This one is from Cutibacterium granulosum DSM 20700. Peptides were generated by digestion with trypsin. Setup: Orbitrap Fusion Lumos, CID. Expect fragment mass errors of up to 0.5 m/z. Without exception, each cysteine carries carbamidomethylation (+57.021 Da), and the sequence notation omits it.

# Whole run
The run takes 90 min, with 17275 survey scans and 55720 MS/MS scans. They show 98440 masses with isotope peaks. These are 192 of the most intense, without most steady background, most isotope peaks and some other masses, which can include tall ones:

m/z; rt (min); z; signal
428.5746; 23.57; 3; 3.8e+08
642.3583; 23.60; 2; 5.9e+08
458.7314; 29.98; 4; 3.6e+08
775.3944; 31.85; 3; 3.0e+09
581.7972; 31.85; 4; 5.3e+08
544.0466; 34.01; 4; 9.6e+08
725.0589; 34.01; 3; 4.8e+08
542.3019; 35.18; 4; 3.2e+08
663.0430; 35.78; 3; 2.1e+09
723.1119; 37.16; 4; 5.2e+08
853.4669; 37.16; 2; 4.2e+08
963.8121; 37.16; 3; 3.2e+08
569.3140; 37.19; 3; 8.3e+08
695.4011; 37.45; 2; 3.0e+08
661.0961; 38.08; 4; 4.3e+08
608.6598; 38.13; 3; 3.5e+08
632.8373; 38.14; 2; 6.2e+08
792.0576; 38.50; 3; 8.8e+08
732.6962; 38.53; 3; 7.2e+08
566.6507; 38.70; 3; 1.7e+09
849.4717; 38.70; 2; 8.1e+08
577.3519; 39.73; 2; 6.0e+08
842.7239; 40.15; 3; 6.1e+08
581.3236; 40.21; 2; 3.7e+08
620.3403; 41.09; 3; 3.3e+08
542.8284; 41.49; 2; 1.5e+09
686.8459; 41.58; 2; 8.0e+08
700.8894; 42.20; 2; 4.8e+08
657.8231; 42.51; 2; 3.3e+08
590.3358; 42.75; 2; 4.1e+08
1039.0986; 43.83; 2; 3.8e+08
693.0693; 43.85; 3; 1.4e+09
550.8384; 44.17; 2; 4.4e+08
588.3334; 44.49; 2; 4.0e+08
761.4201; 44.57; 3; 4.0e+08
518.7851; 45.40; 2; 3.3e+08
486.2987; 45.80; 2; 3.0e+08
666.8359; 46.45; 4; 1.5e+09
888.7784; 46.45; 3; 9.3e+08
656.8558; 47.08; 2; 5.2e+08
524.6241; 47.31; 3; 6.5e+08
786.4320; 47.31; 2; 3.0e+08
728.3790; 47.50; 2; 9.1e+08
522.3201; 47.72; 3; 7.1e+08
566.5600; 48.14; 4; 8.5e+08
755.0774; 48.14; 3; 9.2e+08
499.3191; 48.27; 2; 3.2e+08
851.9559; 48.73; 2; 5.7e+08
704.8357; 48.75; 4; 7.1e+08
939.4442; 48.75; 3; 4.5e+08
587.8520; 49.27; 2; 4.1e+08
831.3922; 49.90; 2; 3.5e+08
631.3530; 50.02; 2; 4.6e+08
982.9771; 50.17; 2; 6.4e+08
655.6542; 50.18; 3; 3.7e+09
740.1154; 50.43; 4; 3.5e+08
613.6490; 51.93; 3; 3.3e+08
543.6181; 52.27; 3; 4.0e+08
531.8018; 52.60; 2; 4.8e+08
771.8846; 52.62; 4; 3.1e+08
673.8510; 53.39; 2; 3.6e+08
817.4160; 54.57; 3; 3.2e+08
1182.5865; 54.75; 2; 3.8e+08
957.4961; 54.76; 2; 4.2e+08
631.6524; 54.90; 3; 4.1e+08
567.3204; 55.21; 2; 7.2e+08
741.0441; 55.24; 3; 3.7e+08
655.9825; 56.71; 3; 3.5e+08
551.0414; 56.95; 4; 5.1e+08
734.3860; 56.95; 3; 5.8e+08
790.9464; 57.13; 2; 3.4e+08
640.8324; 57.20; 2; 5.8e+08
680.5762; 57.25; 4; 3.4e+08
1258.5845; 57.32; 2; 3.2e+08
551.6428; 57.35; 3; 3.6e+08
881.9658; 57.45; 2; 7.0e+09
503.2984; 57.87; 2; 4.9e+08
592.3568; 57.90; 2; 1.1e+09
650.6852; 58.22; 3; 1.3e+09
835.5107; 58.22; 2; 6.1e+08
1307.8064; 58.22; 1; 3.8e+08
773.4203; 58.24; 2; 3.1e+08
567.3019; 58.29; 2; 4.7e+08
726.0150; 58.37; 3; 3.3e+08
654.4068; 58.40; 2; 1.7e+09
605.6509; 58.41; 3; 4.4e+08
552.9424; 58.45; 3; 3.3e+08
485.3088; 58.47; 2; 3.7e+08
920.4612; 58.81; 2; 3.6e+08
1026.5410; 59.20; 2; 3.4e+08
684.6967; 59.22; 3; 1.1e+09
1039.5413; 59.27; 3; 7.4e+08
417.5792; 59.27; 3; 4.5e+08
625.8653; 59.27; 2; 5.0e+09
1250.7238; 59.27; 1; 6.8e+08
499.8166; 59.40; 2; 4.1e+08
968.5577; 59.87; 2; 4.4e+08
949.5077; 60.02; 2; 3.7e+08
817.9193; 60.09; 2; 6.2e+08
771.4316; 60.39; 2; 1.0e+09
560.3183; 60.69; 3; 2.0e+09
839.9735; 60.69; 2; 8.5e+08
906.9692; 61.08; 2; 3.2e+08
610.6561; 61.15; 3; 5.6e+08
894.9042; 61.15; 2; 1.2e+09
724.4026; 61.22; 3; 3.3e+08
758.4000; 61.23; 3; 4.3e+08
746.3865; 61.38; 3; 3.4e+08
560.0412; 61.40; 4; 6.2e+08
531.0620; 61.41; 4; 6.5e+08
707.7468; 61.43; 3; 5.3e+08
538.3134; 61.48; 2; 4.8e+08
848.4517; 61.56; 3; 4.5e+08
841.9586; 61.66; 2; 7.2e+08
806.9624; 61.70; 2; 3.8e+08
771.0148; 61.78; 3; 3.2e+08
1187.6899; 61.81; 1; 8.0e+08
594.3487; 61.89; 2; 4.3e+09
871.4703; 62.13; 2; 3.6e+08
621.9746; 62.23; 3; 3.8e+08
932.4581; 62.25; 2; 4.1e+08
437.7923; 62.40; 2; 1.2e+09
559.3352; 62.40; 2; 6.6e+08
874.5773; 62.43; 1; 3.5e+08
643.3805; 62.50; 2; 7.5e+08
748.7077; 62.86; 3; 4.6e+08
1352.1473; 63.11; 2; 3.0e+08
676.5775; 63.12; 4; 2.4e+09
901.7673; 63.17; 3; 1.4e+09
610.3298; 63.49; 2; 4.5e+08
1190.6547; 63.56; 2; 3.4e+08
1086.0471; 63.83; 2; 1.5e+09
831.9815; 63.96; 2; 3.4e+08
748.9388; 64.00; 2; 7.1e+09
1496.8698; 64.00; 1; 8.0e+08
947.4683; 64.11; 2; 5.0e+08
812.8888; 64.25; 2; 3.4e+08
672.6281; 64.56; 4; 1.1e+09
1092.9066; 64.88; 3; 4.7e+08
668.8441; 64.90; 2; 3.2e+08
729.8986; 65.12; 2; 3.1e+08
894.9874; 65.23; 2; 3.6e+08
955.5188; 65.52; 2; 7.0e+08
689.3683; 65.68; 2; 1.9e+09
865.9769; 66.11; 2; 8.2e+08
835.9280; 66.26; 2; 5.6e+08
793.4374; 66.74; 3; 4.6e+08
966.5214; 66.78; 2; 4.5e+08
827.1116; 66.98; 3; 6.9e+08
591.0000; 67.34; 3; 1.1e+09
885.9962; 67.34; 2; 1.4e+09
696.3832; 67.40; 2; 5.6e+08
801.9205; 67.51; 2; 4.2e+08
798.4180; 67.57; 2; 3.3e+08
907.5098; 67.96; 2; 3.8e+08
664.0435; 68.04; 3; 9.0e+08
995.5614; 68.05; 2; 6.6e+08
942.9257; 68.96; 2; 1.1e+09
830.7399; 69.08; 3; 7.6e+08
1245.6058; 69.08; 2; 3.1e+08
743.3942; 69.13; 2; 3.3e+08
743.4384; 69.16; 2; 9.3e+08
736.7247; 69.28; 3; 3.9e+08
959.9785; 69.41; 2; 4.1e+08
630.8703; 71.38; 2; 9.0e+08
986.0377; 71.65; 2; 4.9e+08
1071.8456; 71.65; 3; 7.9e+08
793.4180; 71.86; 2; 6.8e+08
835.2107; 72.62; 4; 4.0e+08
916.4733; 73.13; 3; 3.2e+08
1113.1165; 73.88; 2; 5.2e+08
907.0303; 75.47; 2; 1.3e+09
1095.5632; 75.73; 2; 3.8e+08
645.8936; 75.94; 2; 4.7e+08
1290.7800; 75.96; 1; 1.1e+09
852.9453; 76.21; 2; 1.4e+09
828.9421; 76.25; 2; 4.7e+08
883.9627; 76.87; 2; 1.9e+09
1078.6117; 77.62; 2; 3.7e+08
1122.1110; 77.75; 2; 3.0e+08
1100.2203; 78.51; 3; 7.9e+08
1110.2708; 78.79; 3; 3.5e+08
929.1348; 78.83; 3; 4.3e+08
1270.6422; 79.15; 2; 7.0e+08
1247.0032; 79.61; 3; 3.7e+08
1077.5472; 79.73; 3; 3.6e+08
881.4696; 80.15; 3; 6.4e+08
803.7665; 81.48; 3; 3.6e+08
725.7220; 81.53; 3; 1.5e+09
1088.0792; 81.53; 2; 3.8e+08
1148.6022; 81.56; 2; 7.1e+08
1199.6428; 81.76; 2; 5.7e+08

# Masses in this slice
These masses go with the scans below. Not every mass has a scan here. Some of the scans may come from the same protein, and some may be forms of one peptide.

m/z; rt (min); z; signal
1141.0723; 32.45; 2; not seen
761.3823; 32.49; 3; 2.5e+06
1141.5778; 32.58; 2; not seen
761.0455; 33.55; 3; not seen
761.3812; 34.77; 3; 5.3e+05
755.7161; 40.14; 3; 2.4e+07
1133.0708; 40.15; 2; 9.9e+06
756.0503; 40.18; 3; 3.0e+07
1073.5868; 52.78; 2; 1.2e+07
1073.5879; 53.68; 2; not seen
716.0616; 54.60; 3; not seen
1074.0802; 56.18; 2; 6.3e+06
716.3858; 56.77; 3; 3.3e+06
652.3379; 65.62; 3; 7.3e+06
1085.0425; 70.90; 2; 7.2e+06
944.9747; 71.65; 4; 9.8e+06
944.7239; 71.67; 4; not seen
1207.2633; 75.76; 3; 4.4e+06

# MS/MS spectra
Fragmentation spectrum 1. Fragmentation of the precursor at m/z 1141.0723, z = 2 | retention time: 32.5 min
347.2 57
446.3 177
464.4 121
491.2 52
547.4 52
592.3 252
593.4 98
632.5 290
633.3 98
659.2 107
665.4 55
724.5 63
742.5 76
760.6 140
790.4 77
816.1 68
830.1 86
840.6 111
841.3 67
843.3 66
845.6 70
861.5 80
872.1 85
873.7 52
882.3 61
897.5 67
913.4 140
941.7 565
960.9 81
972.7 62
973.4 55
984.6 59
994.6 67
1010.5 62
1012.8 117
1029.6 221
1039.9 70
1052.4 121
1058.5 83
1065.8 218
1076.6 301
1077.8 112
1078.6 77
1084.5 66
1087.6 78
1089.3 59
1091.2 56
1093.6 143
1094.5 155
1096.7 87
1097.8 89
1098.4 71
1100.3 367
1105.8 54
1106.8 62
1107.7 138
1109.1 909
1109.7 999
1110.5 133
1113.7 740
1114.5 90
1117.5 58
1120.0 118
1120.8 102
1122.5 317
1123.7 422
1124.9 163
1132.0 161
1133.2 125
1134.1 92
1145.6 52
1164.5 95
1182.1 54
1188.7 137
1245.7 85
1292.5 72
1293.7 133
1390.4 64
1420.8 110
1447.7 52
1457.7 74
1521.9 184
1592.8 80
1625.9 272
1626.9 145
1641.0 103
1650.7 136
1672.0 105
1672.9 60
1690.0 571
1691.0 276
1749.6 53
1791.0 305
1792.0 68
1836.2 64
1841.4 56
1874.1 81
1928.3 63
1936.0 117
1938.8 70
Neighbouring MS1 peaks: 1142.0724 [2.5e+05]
Peak identities:
* 347.2 = y3
* 446.3 = y4
* 491.2 = b5
* 547.4 = y11++
* 592.3 = b6
* 593.4 = b6 iso1
* 632.5 = y6
* 633.3 = y6 iso1
* 742.5 = b8-H2O
* 760.6 = b8
* 843.3 = b9-H2O
* 845.6 = y17++
* 861.5 = b9
* 972.7 = b10-NH3
* 1076.6 = y11-NH3 or y22++
* 1093.6 = y11
* 1117.5 = b11
* 1132.0 = p-H2O++
* 1164.5 = y12
* 1188.7 = b12
* 1245.7 = b13
* 1292.5 = y13
* 1420.8 = y14
* 1521.9 = y15
* 1592.8 = y16
* 1672.0 = y17-H2O
* 1690.0 = y17
* 1691.0 = y17 iso1
* 1791.0 = y18
* 1792.0 = y18 iso1
* 1836.2 = b19
First choice: KGSAFTPATQQAGGM(+15.99)TVSVVGDR
Confidence: 99%

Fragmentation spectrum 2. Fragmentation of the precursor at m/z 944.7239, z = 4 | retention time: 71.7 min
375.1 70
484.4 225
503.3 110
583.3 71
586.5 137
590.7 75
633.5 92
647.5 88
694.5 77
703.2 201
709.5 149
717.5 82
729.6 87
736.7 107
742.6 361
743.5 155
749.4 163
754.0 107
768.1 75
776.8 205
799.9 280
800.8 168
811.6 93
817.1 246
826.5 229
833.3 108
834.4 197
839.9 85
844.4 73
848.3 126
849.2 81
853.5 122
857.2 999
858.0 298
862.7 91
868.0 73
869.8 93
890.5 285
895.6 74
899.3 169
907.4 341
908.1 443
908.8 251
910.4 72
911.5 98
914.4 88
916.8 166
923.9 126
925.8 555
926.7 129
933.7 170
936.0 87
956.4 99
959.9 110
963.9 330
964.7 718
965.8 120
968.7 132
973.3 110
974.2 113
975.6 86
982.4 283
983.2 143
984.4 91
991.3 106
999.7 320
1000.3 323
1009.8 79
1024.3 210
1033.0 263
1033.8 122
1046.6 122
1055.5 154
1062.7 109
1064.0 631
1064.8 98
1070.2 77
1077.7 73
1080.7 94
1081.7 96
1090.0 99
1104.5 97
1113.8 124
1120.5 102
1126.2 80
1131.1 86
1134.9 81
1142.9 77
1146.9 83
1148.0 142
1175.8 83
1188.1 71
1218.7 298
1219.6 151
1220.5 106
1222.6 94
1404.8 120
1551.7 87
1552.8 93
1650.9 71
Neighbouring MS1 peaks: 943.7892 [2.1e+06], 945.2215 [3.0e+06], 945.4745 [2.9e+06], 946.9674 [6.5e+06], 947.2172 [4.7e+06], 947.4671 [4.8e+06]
Peak identities:
* 375.1 = b3
* 503.3 = y4 or b4
* 703.2 = y6 or b12++
* 742.6 = y21+++ or y14++
* 834.4 = b7
* 857.2 = y16++
* 907.4 = y17++
* 925.8 = b16++
* 956.4 = y9-H2O
* 963.9 = y18++
* 999.7 = y19++
* 1033.0 = b18++
* 1062.7 = b9
* 1064.0 = y20++
* 1080.7 = b19-H2O++
* 1090.0 = b19++
* 1134.9 = y31+++
* 1146.9 = b20++
* 1218.7 = b11
* 1219.6 = b11 iso1
* 1404.8 = b12
* 1551.7 = b13
* 1552.8 = b13 iso1
* 1650.9 = b14
First choice: RAFQTDDLDGVWFVQALTNDPQVNATVAAEAEKR
Confidence: 90%

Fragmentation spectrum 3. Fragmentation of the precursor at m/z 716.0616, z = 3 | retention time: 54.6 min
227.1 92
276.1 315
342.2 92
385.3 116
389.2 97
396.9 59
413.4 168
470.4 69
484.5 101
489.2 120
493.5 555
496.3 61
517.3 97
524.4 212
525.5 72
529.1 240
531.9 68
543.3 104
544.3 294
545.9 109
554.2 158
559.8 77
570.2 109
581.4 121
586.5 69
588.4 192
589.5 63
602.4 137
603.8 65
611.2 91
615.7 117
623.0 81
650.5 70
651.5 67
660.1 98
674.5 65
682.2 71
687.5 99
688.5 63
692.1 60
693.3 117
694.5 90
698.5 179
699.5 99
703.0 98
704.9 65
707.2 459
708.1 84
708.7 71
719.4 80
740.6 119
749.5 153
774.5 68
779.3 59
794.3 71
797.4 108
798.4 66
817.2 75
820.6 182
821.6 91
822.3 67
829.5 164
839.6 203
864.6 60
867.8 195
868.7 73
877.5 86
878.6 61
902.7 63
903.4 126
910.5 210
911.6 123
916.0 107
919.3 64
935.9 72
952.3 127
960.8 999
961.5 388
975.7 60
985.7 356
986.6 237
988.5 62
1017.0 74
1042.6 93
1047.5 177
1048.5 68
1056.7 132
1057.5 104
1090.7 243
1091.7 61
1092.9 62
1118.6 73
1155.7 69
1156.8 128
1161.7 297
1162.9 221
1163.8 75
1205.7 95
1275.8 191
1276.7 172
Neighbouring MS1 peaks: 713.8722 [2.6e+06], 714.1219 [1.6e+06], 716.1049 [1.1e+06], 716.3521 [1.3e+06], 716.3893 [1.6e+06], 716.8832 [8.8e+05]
Peak identities:
* 276.1 = y2
* 385.3 = a4
* 389.2 = y3
* 413.4 = b4
* 470.4 = b5
* 493.5 = y9++
* 496.3 = b10++
* 517.3 = y4
* 529.1 = y10++
* 545.9 = b11++
* 581.4 = b12++
* 774.5 = y7
* 867.8 = y17++
* 960.8 = y19++
* 985.7 = y9
* 1017.0 = y20++
* 1056.7 = y10
* 1057.5 = y10 iso1
* 1090.7 = b11
* 1091.7 = b11 iso1
* 1155.7 = y11
* 1161.7 = b12
* 1162.9 = b12 iso1
First choice: LLDAGADVHVVAPNSGIQLTR
Confidence: 99%

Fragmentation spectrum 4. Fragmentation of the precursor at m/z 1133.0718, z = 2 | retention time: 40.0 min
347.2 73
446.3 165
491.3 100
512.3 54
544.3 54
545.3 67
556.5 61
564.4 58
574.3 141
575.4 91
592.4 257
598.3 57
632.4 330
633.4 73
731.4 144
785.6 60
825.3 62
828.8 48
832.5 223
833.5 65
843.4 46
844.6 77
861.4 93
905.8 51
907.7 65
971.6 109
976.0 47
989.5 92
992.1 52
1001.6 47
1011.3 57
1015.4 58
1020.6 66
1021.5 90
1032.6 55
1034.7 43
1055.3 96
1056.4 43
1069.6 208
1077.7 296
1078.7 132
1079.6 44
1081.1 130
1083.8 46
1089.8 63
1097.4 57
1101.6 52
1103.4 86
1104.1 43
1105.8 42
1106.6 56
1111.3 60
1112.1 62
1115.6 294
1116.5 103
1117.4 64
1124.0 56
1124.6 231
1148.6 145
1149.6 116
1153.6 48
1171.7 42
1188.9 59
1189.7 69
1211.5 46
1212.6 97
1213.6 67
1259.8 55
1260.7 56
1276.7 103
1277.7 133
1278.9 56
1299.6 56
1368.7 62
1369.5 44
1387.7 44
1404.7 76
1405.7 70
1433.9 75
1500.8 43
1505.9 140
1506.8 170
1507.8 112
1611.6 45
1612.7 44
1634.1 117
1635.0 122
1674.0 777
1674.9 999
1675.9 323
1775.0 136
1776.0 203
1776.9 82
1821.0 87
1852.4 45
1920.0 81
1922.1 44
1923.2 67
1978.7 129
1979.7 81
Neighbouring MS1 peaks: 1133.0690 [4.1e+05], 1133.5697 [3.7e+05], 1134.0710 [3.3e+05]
Relative to scan 1, the neutral mass is about 16.00 Da lighter. Recurring here: that scan's b5, b6, b9, y3, y4 and y6. Moved by the same mass: scan 1's y11 to 1077.7, y12 to 1148.6, y13 to 1276.7, y14 to 1404.7, y15 to 1505.9.
Peak identities:
* 347.2 = y3
* 446.3 = y4
* 491.3 = b5
* 545.3 = y5
* 564.4 = a6
* 574.3 = b6-H2O
* 592.4 = b6
* 632.4 = y6
* 633.4 = y6 iso1
* 731.4 = y7
* 832.5 = y8
* 843.4 = b9-H2O
* 844.6 = b9-NH3
* 861.4 = b9
* 971.6 = b10-H2O
* 989.5 = b10
* 1020.6 = y10
* 1077.7 = y11
* 1078.7 = y11 iso1
* 1089.8 = a11
* 1148.6 = y12
* 1149.6 = y12 iso1
* 1171.7 = b12-NH3
* 1259.8 = y13-NH3
* 1276.7 = y13
* 1387.7 = y14-NH3
* 1404.7 = y14
* 1405.7 = y14 iso1
* 1433.9 = b15
* 1505.9 = y15
* 1506.8 = a16
* 1634.1 = b17
* 1635.0 = b17 iso1
* 1674.0 = y17
* 1674.9 = y17 iso1
* 1775.0 = y18
* 1922.1 = y19
First choice: KGSAFTPATQQAGGMTVSVVGDR
Confidence: 99%

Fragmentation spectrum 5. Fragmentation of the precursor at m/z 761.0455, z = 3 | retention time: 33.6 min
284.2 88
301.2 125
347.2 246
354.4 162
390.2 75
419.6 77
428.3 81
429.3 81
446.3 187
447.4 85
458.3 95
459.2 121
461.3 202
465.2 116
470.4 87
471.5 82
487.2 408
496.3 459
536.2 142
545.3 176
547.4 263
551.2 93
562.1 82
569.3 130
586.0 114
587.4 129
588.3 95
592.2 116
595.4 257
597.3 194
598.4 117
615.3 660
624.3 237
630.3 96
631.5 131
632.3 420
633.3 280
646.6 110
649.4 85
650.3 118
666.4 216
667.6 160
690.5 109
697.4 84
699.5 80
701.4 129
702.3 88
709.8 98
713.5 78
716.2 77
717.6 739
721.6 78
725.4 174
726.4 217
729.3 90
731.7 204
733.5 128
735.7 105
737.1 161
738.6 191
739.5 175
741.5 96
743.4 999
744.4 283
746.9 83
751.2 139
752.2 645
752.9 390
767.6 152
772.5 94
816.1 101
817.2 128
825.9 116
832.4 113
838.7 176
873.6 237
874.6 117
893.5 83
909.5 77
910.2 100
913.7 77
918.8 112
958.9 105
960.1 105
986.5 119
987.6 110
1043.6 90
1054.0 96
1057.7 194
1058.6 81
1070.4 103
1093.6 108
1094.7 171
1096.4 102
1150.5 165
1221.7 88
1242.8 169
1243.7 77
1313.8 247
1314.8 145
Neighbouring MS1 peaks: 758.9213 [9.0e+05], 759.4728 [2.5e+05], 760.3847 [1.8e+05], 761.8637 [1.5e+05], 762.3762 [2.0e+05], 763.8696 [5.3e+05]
The same neutral mass as scan 1, at another charge. The peaks in common include that scan's b6, y3, y4, y6, y11 and y11++.
Peak identities:
* 347.2 = y3
* 428.3 = y4-H2O
* 446.3 = y4
* 545.3 = y5
* 547.4 = y11++
* 592.2 = b6
* 632.3 = y6
* 713.5 = y7-H2O
* 716.2 = b15-H2O++
* 725.4 = b15++
* 743.4 = b8-NH3
* 744.4 = b8-NH3 iso1
* 832.4 = y8
* 909.5 = b19-H2O++
* 918.8 = b19++
* 1054.0 = b22++
* 1093.6 = y11
First choice: KGSAFTPATQQAGGM(+15.99)TVSVVGDR
Confidence: 90%

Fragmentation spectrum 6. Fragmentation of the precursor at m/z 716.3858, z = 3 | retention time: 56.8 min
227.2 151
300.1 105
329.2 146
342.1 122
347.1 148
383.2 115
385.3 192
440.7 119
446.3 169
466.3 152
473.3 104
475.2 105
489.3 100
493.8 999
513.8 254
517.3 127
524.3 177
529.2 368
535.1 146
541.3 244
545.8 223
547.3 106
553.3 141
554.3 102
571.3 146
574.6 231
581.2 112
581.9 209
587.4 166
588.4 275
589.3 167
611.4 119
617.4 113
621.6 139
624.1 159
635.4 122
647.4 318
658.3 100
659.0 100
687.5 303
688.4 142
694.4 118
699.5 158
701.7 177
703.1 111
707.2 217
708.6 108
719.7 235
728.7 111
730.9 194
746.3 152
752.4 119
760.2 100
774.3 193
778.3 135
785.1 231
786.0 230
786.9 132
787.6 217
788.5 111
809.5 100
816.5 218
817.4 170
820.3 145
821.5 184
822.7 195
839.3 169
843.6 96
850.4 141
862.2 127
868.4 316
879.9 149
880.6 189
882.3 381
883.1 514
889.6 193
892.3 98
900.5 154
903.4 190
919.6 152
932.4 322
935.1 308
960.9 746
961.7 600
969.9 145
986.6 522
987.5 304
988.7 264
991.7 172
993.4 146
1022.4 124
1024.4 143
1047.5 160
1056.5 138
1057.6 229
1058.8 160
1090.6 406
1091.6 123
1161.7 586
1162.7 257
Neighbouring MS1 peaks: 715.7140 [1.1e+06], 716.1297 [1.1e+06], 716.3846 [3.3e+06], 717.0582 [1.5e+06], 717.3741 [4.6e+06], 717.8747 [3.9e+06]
Against scan 3, this peptide measures about 0.97 Da heavier. Recurring here: that scan's b11, b11++, b12, y4, y9++, y10++ and y19++.
Peak identities:
* 227.2 = b2
* 342.1 = b3
* 385.3 = a4
* 493.8 = y9++
* 517.3 = y4
* 529.2 = y10++
* 541.3 = b6
* 545.8 = b11++
* 687.5 = y6
* 688.4 = y6 iso1
* 730.9 = b15++
* 868.4 = y17++
* 879.9 = b18++
* 889.6 = y8
* 960.9 = y19++
* 986.6 = y9
* 987.5 = y9 iso1
* 1057.6 = y10
* 1058.8 = y10 iso1
* 1090.6 = b11
* 1091.6 = b11 iso1
* 1161.7 = b12
* 1162.7 = b12 iso1
First choice: LLDAGADVHVVAPN(+0.98)SGIQLTR
Confidence: 98%

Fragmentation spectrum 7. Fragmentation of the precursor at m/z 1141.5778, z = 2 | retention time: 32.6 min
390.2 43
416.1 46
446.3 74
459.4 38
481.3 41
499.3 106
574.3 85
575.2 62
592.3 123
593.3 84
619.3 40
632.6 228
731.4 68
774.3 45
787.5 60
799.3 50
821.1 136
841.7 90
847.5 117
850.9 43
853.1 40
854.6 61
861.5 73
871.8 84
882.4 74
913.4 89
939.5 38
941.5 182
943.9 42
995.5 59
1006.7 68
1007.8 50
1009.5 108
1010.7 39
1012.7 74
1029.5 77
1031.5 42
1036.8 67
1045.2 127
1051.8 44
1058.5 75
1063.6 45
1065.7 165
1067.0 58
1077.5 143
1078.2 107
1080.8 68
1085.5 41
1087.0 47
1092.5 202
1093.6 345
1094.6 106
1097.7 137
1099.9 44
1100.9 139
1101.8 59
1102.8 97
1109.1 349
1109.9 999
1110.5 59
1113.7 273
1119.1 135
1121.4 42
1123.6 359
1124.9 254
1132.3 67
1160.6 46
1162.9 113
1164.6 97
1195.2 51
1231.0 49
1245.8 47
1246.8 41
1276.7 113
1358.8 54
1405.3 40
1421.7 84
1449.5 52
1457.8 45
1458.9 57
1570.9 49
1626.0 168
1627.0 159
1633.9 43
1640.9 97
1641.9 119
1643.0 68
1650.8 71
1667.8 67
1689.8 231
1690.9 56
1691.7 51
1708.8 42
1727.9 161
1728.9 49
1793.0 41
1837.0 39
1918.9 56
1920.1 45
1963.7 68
Against scan 1, this peptide measures about 1.01 Da heavier. Recurring here: that scan's b6, b9, y4, y6, y11 and y12.
Peak identities:
* 446.3 = y4
* 574.3 = b6-H2O
* 592.3 = b6
* 632.6 = y6
* 731.4 = y7
* 861.5 = b9
* 1077.5 = y22++
* 1093.6 = y11
* 1094.6 = y11 iso1
* 1164.6 = y12
* 1276.7 = y13-NH3
* 1421.7 = y14
* 1633.9 = b17-NH3
* 1650.8 = b17
* 1837.0 = b19
* 1918.9 = b20-NH3
* 1920.1 = b20-NH3 iso1
First choice: KGSAFTPATQQ(+0.98)AGGM(+15.99)TVSVVGDR
Confidence: 60%
Alternatives: KGSAFTPATQ(+0.98)QAGGM(+15.99)TVSVVGDR (confidence 15%); KGSAFTPATQQAGGM(+15.99)TVSVVGDR via the M+1 peak (confidence 10%); something else (confidence 15%)
The 1 Da shift has two readings: isotope or deamidation.

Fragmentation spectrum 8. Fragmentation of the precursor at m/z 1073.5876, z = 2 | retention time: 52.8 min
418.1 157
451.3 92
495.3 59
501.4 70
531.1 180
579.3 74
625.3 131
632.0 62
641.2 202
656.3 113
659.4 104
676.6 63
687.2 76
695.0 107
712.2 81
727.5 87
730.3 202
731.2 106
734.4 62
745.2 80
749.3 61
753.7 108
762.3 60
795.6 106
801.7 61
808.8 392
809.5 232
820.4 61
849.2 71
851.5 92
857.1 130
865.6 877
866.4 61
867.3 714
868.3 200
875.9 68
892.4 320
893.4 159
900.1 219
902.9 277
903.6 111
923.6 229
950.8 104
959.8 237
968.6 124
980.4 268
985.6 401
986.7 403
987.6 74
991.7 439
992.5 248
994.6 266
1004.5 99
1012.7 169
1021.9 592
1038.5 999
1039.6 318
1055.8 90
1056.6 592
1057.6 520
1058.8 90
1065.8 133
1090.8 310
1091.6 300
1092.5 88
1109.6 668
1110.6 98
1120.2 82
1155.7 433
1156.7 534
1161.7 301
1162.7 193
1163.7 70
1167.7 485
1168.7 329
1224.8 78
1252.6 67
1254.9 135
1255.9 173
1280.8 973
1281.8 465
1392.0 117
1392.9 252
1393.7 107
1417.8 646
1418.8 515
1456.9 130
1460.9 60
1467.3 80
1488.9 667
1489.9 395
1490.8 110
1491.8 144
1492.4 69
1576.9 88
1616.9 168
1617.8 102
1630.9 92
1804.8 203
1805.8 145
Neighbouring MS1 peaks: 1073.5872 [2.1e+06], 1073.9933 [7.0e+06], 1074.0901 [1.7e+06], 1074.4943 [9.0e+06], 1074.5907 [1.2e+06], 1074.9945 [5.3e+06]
The same neutral mass as scan 3, at another charge, but 2 min earlier. Shared peaks include scan 3's b11, b12, y9, y10 and y11.
Peak identities:
* 656.3 = b7
* 727.5 = a8
* 892.4 = b9
* 893.4 = b9 iso1
* 968.6 = y9-NH3
* 985.6 = y9
* 986.7 = b20++
* 991.7 = b10
* 992.5 = b10 iso1
* 1056.6 = y10
* 1090.8 = b11
* 1155.7 = y11
* 1161.7 = b12
* 1162.7 = b12 iso1
* 1254.9 = y12
First choice: LLDAGADVHVVAPNSGIQLTR
Confidence: 99%

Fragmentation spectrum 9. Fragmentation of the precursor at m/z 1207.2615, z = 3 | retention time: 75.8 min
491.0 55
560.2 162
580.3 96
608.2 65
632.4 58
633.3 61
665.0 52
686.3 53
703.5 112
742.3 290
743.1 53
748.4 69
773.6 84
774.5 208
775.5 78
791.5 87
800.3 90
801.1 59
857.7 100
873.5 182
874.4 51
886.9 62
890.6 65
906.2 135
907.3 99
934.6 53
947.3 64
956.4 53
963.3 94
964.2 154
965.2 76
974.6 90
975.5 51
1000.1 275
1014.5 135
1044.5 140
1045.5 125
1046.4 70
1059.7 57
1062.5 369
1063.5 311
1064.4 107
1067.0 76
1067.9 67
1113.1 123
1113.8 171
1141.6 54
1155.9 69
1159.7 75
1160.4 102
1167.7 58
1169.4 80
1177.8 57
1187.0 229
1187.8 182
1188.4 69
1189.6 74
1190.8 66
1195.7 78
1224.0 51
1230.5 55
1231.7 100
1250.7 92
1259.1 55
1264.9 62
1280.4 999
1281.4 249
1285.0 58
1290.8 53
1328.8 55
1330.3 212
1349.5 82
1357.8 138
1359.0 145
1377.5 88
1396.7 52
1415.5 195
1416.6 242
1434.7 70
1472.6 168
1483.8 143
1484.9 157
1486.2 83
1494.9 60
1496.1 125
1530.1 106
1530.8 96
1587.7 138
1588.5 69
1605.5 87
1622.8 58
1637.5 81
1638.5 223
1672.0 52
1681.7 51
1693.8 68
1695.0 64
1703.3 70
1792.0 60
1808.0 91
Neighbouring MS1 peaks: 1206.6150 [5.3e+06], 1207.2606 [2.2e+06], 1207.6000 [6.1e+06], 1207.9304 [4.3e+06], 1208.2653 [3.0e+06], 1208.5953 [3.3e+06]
Compared with scan 2, this peptide measures about 156.10 Da lighter. Recurring here: scan 2's y18++. Moved by the same mass: that scan's b9 to 906.2 (b8 here), b11 to 1062.5 (b10 here).
Peak identities:
* 580.3 = y11++
* 632.4 = y5
* 703.5 = y6
* 774.5 = y7
* 775.5 = y7 iso1
* 791.5 = b7 or y22+++
* 873.5 = y8
* 874.4 = y8 iso1
* 906.2 = b8
* 907.3 = b8 iso1
* 963.3 = b9
* 964.2 = y18++
* 974.6 = y9
* 975.5 = y9 iso1
* 1044.5 = b10-H2O
* 1062.5 = b10
* 1063.5 = b10 iso1
* 1113.1 = y21++
* 1141.6 = y11-H2O
* 1159.7 = y11
* 1187.0 = y22++
* 1230.5 = b11-H2O
* 1357.8 = y25++
* 1415.5 = y26++
* 1483.8 = y14
* 1484.9 = y14 iso1
* 1622.8 = b14
* 1637.5 = y30++
* 1693.8 = b15
* 1695.0 = b15 iso1
First choice: AFQTDDLDGVWFVQALTNDPQVNATVAAEAEKR
Confidence: 99%

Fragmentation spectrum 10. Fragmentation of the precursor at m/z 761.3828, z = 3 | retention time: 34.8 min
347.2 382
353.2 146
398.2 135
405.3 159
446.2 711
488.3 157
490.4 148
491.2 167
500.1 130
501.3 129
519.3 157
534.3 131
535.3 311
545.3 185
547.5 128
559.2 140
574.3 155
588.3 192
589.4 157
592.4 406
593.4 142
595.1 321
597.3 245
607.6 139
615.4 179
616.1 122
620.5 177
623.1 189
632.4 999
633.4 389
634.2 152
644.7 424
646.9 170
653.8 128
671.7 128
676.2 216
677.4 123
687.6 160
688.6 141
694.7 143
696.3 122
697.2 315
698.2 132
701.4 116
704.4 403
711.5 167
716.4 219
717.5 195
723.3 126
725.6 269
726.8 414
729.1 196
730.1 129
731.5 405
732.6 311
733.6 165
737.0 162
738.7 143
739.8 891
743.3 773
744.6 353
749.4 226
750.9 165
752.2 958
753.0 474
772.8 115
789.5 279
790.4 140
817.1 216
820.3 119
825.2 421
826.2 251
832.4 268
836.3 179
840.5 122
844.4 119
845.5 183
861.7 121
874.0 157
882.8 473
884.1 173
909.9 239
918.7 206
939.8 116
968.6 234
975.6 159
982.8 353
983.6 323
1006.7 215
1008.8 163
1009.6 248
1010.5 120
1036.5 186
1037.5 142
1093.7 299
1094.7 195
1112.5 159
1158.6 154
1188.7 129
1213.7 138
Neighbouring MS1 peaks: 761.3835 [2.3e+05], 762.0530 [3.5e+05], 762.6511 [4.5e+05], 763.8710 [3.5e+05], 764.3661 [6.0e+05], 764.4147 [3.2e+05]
Peak identities:
* 347.2 = y3
* 446.2 = y4
* 491.2 = b5
* 545.3 = y5
* 547.5 = y11++
* 559.2 = b11++
* 592.4 = b6
* 593.4 = b6 iso1
* 595.1 = b12++
* 632.4 = y6
* 633.4 = y6 iso1
* 646.9 = y13++
* 725.6 = b15++
* 731.5 = y7
* 832.4 = y8
* 845.5 = y17++
* 918.7 = b19++
* 1036.5 = y10
* 1037.5 = y10 iso1
* 1188.7 = b12
First choice: KGSAFTPATQQAGGM(+15.99)TVSVVGDR via the M+1 peak
Confidence: 99%

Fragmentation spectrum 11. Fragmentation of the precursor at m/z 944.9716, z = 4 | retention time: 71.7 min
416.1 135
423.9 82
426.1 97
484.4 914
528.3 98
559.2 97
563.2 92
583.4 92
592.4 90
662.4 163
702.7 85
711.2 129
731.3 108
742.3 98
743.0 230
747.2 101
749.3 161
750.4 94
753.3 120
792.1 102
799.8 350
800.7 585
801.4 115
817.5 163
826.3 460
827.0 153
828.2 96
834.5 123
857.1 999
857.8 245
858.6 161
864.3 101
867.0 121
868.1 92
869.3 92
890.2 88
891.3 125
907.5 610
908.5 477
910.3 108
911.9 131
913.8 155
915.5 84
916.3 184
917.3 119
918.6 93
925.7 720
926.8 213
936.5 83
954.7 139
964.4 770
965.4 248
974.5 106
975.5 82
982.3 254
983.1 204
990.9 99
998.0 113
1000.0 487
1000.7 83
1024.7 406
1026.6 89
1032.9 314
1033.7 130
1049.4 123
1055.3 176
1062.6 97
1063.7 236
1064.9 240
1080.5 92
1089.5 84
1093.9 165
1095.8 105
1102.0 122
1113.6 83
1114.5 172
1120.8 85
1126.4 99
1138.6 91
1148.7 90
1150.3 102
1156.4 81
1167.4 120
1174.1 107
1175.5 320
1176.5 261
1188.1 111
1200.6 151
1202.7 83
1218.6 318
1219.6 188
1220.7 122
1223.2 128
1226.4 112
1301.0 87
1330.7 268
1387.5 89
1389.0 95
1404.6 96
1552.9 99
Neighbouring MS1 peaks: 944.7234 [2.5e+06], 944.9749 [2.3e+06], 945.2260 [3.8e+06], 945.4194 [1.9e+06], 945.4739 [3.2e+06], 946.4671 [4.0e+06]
Peak identities:
* 743.0 = y21+++ or y14++
* 800.7 = y15++
* 826.3 = b14++
* 834.5 = b7
* 890.2 = b15++
* 925.7 = b16++
* 964.4 = y18++
* 974.5 = y9
* 975.5 = y9 iso1
* 1000.0 = y19++
* 1032.9 = b18++
* 1062.6 = b9
* 1089.5 = b19++
* 1113.6 = y21++
* 1200.6 = b11-H2O
* 1218.6 = b11
* 1219.6 = b11 iso1
* 1404.6 = b12
First choice: RAFQTDDLDGVWFVQALTNDPQVN(+0.98)ATVAAEAEKR
Confidence: 25%
Alternatives: RAFQTDDLDGVWFVQALTNDPQ(+0.98)VNATVAAEAEKR (confidence 15%); RAFQTDDLDGVWFVQALTNDPQVNATVAAEAEKR via the M+1 peak (confidence 15%); RAFQTDDLDGVWFVQALTN(+0.98)DPQVNATVAAEAEKR (confidence 10%); something else (confidence 35%)

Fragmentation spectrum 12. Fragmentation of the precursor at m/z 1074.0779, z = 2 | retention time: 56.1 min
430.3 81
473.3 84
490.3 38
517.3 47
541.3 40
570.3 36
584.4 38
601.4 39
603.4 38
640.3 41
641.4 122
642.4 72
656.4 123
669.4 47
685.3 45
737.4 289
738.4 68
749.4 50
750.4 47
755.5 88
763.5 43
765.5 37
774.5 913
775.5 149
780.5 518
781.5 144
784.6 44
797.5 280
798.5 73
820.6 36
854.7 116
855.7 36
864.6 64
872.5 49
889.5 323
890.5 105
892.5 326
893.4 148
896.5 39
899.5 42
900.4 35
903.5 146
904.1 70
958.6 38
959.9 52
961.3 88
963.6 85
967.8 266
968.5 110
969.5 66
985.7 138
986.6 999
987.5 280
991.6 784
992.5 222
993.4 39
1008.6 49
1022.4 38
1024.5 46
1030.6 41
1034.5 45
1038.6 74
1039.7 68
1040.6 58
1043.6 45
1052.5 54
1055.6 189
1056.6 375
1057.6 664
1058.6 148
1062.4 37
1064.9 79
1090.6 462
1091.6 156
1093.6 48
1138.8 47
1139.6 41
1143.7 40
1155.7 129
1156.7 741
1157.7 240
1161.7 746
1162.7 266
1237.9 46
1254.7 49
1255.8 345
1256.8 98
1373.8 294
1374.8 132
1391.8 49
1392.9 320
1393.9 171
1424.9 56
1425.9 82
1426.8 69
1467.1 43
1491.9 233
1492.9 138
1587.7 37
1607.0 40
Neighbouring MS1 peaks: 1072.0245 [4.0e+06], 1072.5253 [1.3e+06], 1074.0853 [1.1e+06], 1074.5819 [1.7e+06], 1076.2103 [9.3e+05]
Same neutral mass as scan 6, in a different charge state. The peaks in common include scan 6's b6, b11, b12, y4, y8, y9, y10 and y19++.
Peak identities:
* 517.3 = y4
* 541.3 = b6
* 656.4 = b7
* 737.4 = b8-H2O
* 738.4 = b8-H2O iso1
* 755.5 = b8
* 774.5 = y7
* 775.5 = y7 iso1
* 864.6 = a9
* 872.5 = y8-NH3
* 889.5 = y8
* 890.5 = y8 iso1
* 892.5 = b9
* 893.4 = b9 iso1
* 903.5 = y18++
* 961.3 = y19++
* 963.6 = a10
* 986.6 = y9
* 987.5 = y9 iso1
* 991.6 = b10
* 992.5 = b10 iso1
* 1057.6 = y10
* 1058.6 = y10 iso1
* 1090.6 = b11
* 1091.6 = b11 iso1
* 1138.8 = y11-H2O
* 1143.7 = b12-H2O
* 1156.7 = y11
* 1157.7 = y11 iso1
* 1161.7 = b12
* 1162.7 = b12 iso1
* 1255.8 = y12
* 1256.8 = y12 iso1
* 1373.8 = b14
* 1374.8 = b14 iso1
* 1392.9 = y13
* 1393.9 = y13 iso1
* 1491.9 = y14
* 1492.9 = y14 iso1
* 1607.0 = y15
First choice: LLDAGADVHVVAPN(+0.98)SGIQLTR
Confidence: 98%

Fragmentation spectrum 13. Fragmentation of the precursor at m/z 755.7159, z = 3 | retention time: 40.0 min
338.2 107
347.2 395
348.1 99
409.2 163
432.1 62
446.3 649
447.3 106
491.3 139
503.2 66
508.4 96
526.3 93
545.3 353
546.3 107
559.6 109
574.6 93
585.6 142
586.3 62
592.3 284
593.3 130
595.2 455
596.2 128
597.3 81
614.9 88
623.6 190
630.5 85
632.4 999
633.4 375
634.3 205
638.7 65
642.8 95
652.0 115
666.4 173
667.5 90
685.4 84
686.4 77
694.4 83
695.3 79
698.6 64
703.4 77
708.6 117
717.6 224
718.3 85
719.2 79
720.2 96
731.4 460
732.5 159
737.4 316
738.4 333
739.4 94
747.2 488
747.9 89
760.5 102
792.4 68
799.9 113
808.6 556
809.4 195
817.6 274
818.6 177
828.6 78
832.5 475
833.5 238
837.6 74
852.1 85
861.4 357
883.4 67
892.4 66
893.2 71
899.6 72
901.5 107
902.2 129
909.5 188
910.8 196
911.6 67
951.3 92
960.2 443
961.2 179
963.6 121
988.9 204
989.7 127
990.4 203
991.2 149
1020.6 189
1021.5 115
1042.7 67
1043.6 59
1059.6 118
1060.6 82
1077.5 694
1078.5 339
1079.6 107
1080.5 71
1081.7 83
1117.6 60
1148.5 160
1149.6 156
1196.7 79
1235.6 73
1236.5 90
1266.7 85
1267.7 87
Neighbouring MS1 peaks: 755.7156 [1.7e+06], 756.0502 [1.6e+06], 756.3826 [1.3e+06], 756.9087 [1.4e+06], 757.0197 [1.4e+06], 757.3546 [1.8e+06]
The same neutral mass as scan 4, at another charge and at about the same time. Shared peaks include scan 4's y4, y5, y6, y7, y8, y10, y11 and y12.
Peak identities:
* 347.2 = y3
* 446.3 = y4
* 447.3 = y4 iso1
* 491.3 = b5
* 545.3 = y5
* 546.3 = y5 iso1
* 559.6 = b11++
* 592.3 = b6
* 593.3 = b6 iso1
* 595.2 = b12++
* 632.4 = y6
* 633.4 = y6 iso1
* 652.0 = b14++
* 717.6 = b15++
* 731.4 = y7
* 732.5 = y7 iso1
* 760.5 = b8
* 808.6 = b17-H2O++
* 817.6 = b17++
* 828.6 = y17-H2O++
* 832.5 = y8
* 833.5 = y8 iso1
* 837.6 = y17++
* 861.4 = b9 or b18++
* 901.5 = b19-H2O++
* 910.8 = b19++
* 960.2 = b20++
* 963.6 = y9
* 1020.6 = y10
* 1021.5 = y10 iso1
* 1077.5 = y11
* 1078.5 = y11 iso1
* 1117.6 = b11
* 1148.5 = y12
First choice: KGSAFTPATQQAGGMTVSVVGDR
Confidence: 99%

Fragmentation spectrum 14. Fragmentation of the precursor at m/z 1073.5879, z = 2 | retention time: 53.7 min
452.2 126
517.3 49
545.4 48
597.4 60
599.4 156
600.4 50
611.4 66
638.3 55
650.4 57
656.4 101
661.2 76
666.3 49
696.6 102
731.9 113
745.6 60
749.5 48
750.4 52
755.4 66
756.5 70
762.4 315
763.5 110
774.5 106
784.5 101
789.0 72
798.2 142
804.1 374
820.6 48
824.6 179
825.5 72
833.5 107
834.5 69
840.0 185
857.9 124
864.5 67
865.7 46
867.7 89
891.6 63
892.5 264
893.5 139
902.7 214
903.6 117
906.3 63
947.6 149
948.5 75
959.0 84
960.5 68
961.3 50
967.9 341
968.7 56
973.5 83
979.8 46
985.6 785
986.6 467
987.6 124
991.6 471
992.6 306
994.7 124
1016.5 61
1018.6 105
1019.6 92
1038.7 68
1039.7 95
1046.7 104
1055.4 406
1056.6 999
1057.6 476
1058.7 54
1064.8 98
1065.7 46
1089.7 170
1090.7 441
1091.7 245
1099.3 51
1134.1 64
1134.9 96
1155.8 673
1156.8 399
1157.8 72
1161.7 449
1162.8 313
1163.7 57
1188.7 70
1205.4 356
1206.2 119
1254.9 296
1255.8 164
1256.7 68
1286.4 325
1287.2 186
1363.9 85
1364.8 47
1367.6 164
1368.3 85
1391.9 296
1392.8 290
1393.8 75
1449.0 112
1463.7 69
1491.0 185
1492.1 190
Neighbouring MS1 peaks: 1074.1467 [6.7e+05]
The same precursor as scan 8. Recurring here: scan 8's b9, b10, b11, b12, y9, y10, y11 and y12.
Peak identities:
* 452.2 = b5-H2O
* 517.3 = y4
* 656.4 = b7
* 696.6 = y13++
* 755.4 = b8
* 756.5 = y7-H2O
* 774.5 = y7
* 864.5 = a9
* 867.7 = y17++
* 892.5 = b9
* 893.5 = b9 iso1
* 973.5 = b10-H2O
* 985.6 = y9
* 986.6 = y9 iso1
* 991.6 = b10
* 992.6 = b10 iso1
* 1038.7 = y10-H2O
* 1039.7 = y10-NH3
* 1056.6 = y10
* 1057.6 = y10 iso1
* 1064.8 = p-H2O++
* 1090.7 = b11
* 1091.7 = b11 iso1
* 1155.8 = y11
* 1156.8 = y11 iso1
* 1161.7 = b12
* 1162.8 = b12 iso1
* 1254.9 = y12
* 1255.8 = y12 iso1
* 1391.9 = y13
* 1392.8 = y13 iso1
* 1491.0 = y14
* 1492.1 = y14 iso1
First choice: LLDAGADVHVVAPNSGIQLTR
Confidence: 99%

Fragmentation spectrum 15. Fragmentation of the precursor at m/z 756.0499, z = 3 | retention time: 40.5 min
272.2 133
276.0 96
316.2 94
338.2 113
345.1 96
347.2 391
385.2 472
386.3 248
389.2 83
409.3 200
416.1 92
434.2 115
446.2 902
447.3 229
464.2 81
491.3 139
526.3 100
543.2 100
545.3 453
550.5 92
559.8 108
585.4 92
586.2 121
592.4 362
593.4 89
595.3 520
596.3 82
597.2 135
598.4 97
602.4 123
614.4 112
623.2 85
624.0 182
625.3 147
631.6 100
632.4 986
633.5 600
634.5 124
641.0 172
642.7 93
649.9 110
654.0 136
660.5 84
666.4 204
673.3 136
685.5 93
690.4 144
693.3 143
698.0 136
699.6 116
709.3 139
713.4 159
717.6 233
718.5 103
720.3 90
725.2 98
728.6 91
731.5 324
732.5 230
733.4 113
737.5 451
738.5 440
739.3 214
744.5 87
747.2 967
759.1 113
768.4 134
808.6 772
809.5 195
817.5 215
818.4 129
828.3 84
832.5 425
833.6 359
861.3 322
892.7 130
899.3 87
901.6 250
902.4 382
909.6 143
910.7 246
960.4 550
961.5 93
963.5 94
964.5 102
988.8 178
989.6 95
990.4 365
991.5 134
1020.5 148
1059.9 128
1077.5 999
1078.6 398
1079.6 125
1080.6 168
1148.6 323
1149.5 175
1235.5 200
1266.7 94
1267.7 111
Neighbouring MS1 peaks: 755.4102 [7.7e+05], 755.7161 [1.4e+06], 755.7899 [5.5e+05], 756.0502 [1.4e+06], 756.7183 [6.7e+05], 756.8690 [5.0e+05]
Peak identities:
* 347.2 = y3
* 446.2 = y4
* 447.3 = y4 iso1
* 491.3 = b5
* 545.3 = y5
* 592.4 = b6
* 593.4 = b6 iso1
* 614.4 = y6-H2O or b13-H2O++
* 632.4 = y6
* 713.4 = y7-H2O
* 717.6 = b15++
* 731.5 = y7
* 808.6 = b17-H2O++
* 817.5 = b17++
* 832.5 = y8
* 910.7 = b19++
* 960.4 = b20++
* 963.5 = y9
* 1020.5 = y10
* 1077.5 = y11
* 1078.6 = y11 iso1
* 1148.6 = y12
* 1149.5 = y12 iso1
First choice: KGSAFTPATQQAGGMTVSVVGDR via the M+1 peak
Confidence: 60%
Alternatives: KGSAFTPATQ(+0.98)QAGGMTVSVVGDR (confidence 30%); KGSAFTPATQQ(+0.98)AGGMTVSVVGDR (confidence 10%)
The 1 Da shift has two readings: isotope or deamidation.

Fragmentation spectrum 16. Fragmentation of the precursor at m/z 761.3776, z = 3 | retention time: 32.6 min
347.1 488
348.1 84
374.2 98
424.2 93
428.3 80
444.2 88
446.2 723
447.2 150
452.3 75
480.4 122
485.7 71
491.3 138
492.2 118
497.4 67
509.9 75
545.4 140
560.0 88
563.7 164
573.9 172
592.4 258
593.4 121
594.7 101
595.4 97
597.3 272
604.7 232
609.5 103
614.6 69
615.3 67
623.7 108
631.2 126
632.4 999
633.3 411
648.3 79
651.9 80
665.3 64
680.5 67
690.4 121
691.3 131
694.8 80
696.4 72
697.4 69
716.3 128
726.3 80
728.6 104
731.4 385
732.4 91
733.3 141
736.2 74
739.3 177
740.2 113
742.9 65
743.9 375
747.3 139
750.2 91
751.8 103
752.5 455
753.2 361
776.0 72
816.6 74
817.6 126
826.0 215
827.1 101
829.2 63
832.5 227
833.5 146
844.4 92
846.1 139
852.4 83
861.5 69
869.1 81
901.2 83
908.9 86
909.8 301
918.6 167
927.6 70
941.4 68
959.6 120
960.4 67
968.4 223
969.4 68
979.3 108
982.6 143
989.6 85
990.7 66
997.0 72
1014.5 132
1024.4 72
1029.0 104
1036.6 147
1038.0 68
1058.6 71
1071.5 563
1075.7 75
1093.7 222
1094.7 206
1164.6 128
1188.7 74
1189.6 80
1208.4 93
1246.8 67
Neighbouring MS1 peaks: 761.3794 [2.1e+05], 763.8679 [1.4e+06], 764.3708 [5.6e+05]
Against scan 1, the neutral mass is about 0.98 Da heavier. Recurring here: scan 1's b6, b9, y3, y4, y6, y11, y12 and y17++.
Peak identities:
* 347.1 = y3
* 428.3 = y4-H2O
* 446.2 = y4
* 447.2 = y4 iso1
* 491.3 = b5
* 545.4 = y5
* 560.0 = b11++
* 592.4 = b6
* 593.4 = b6 iso1
* 632.4 = y6
* 633.3 = y6 iso1
* 731.4 = y7
* 732.4 = y7 iso1
* 753.2 = y15-H2O++
* 826.0 = b17++
* 832.5 = y8
* 833.5 = y8 iso1
* 844.4 = b9-NH3
* 846.1 = y17++
* 861.5 = b9
* 989.6 = b10
* 990.7 = b10 iso1
* 1036.6 = y10
* 1093.7 = y11
* 1164.6 = y12
* 1189.6 = b12
* 1246.8 = b13
First choice: KGSAFTPATQQ(+0.98)AGGM(+15.99)TVSVVGDR
Confidence: 50%
Alternatives: KGSAFTPATQ(+0.98)QAGGM(+15.99)TVSVVGDR (confidence 45%)
The site of the modification is ambiguous.

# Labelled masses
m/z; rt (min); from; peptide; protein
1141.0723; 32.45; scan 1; KGSAFTPATQQAGGM(+15.99)TVSVVGDR; precorrin-2 dehydrogenase (U1GAG4)
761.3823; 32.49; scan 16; KGSAFTPATQQ(+0.98)AGGM(+15.99)TVSVVGDR (site uncertain); precorrin-2 dehydrogenase (U1GAG4)
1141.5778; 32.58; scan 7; KGSAFTPATQQ(+0.98)AGGM(+15.99)TVSVVGDR (uncertain); precorrin-2 dehydrogenase (U1GAG4), if the peptide is right
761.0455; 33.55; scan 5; KGSAFTPATQQAGGM(+15.99)TVSVVGDR; precorrin-2 dehydrogenase (U1GAG4)
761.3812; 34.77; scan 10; KGSAFTPATQQAGGM(+15.99)TVSVVGDR via the M+1 peak; precorrin-2 dehydrogenase (U1GAG4)
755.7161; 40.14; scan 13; KGSAFTPATQQAGGMTVSVVGDR; precorrin-2 dehydrogenase (U1GAG4)
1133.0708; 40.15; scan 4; KGSAFTPATQQAGGMTVSVVGDR; precorrin-2 dehydrogenase (U1GAG4)
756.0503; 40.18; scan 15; KGSAFTPATQQAGGMTVSVVGDR via the M+1 peak (uncertain); precorrin-2 dehydrogenase (U1GAG4)
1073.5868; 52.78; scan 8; LLDAGADVHVVAPNSGIQLTR; precorrin-2 dehydrogenase (U1GAG4)
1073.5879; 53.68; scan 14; LLDAGADVHVVAPNSGIQLTR; precorrin-2 dehydrogenase (U1GAG4)
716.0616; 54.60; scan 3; LLDAGADVHVVAPNSGIQLTR; precorrin-2 dehydrogenase (U1GAG4)
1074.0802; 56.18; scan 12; LLDAGADVHVVAPN(+0.98)SGIQLTR; precorrin-2 dehydrogenase (U1GAG4)
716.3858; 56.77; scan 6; LLDAGADVHVVAPN(+0.98)SGIQLTR; precorrin-2 dehydrogenase (U1GAG4)
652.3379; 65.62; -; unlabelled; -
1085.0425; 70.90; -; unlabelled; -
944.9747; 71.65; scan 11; RAFQTDDLDGVWFVQALTNDPQVN(+0.98)ATVAAEAEKR (only a guess); precorrin-2 dehydrogenase (U1GAG4), if the peptide is right
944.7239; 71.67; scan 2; RAFQTDDLDGVWFVQALTNDPQVNATVAAEAEKR; precorrin-2 dehydrogenase (U1GAG4)
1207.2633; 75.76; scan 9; AFQTDDLDGVWFVQALTNDPQVNATVAAEAEKR; precorrin-2 dehydrogenase (U1GAG4)

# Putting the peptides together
- Scans 1, 2, 3, 4, 5, 6, 8, 9, 10, 12, 13, 14, 15 and 16: 4 peptides of precorrin-2 dehydrogenase (H641_08812, U1GAG4). These scans cover residues 307-327, 339-372 and 384-406 of its 424 residues. Scans 7 and 11 may belong here too.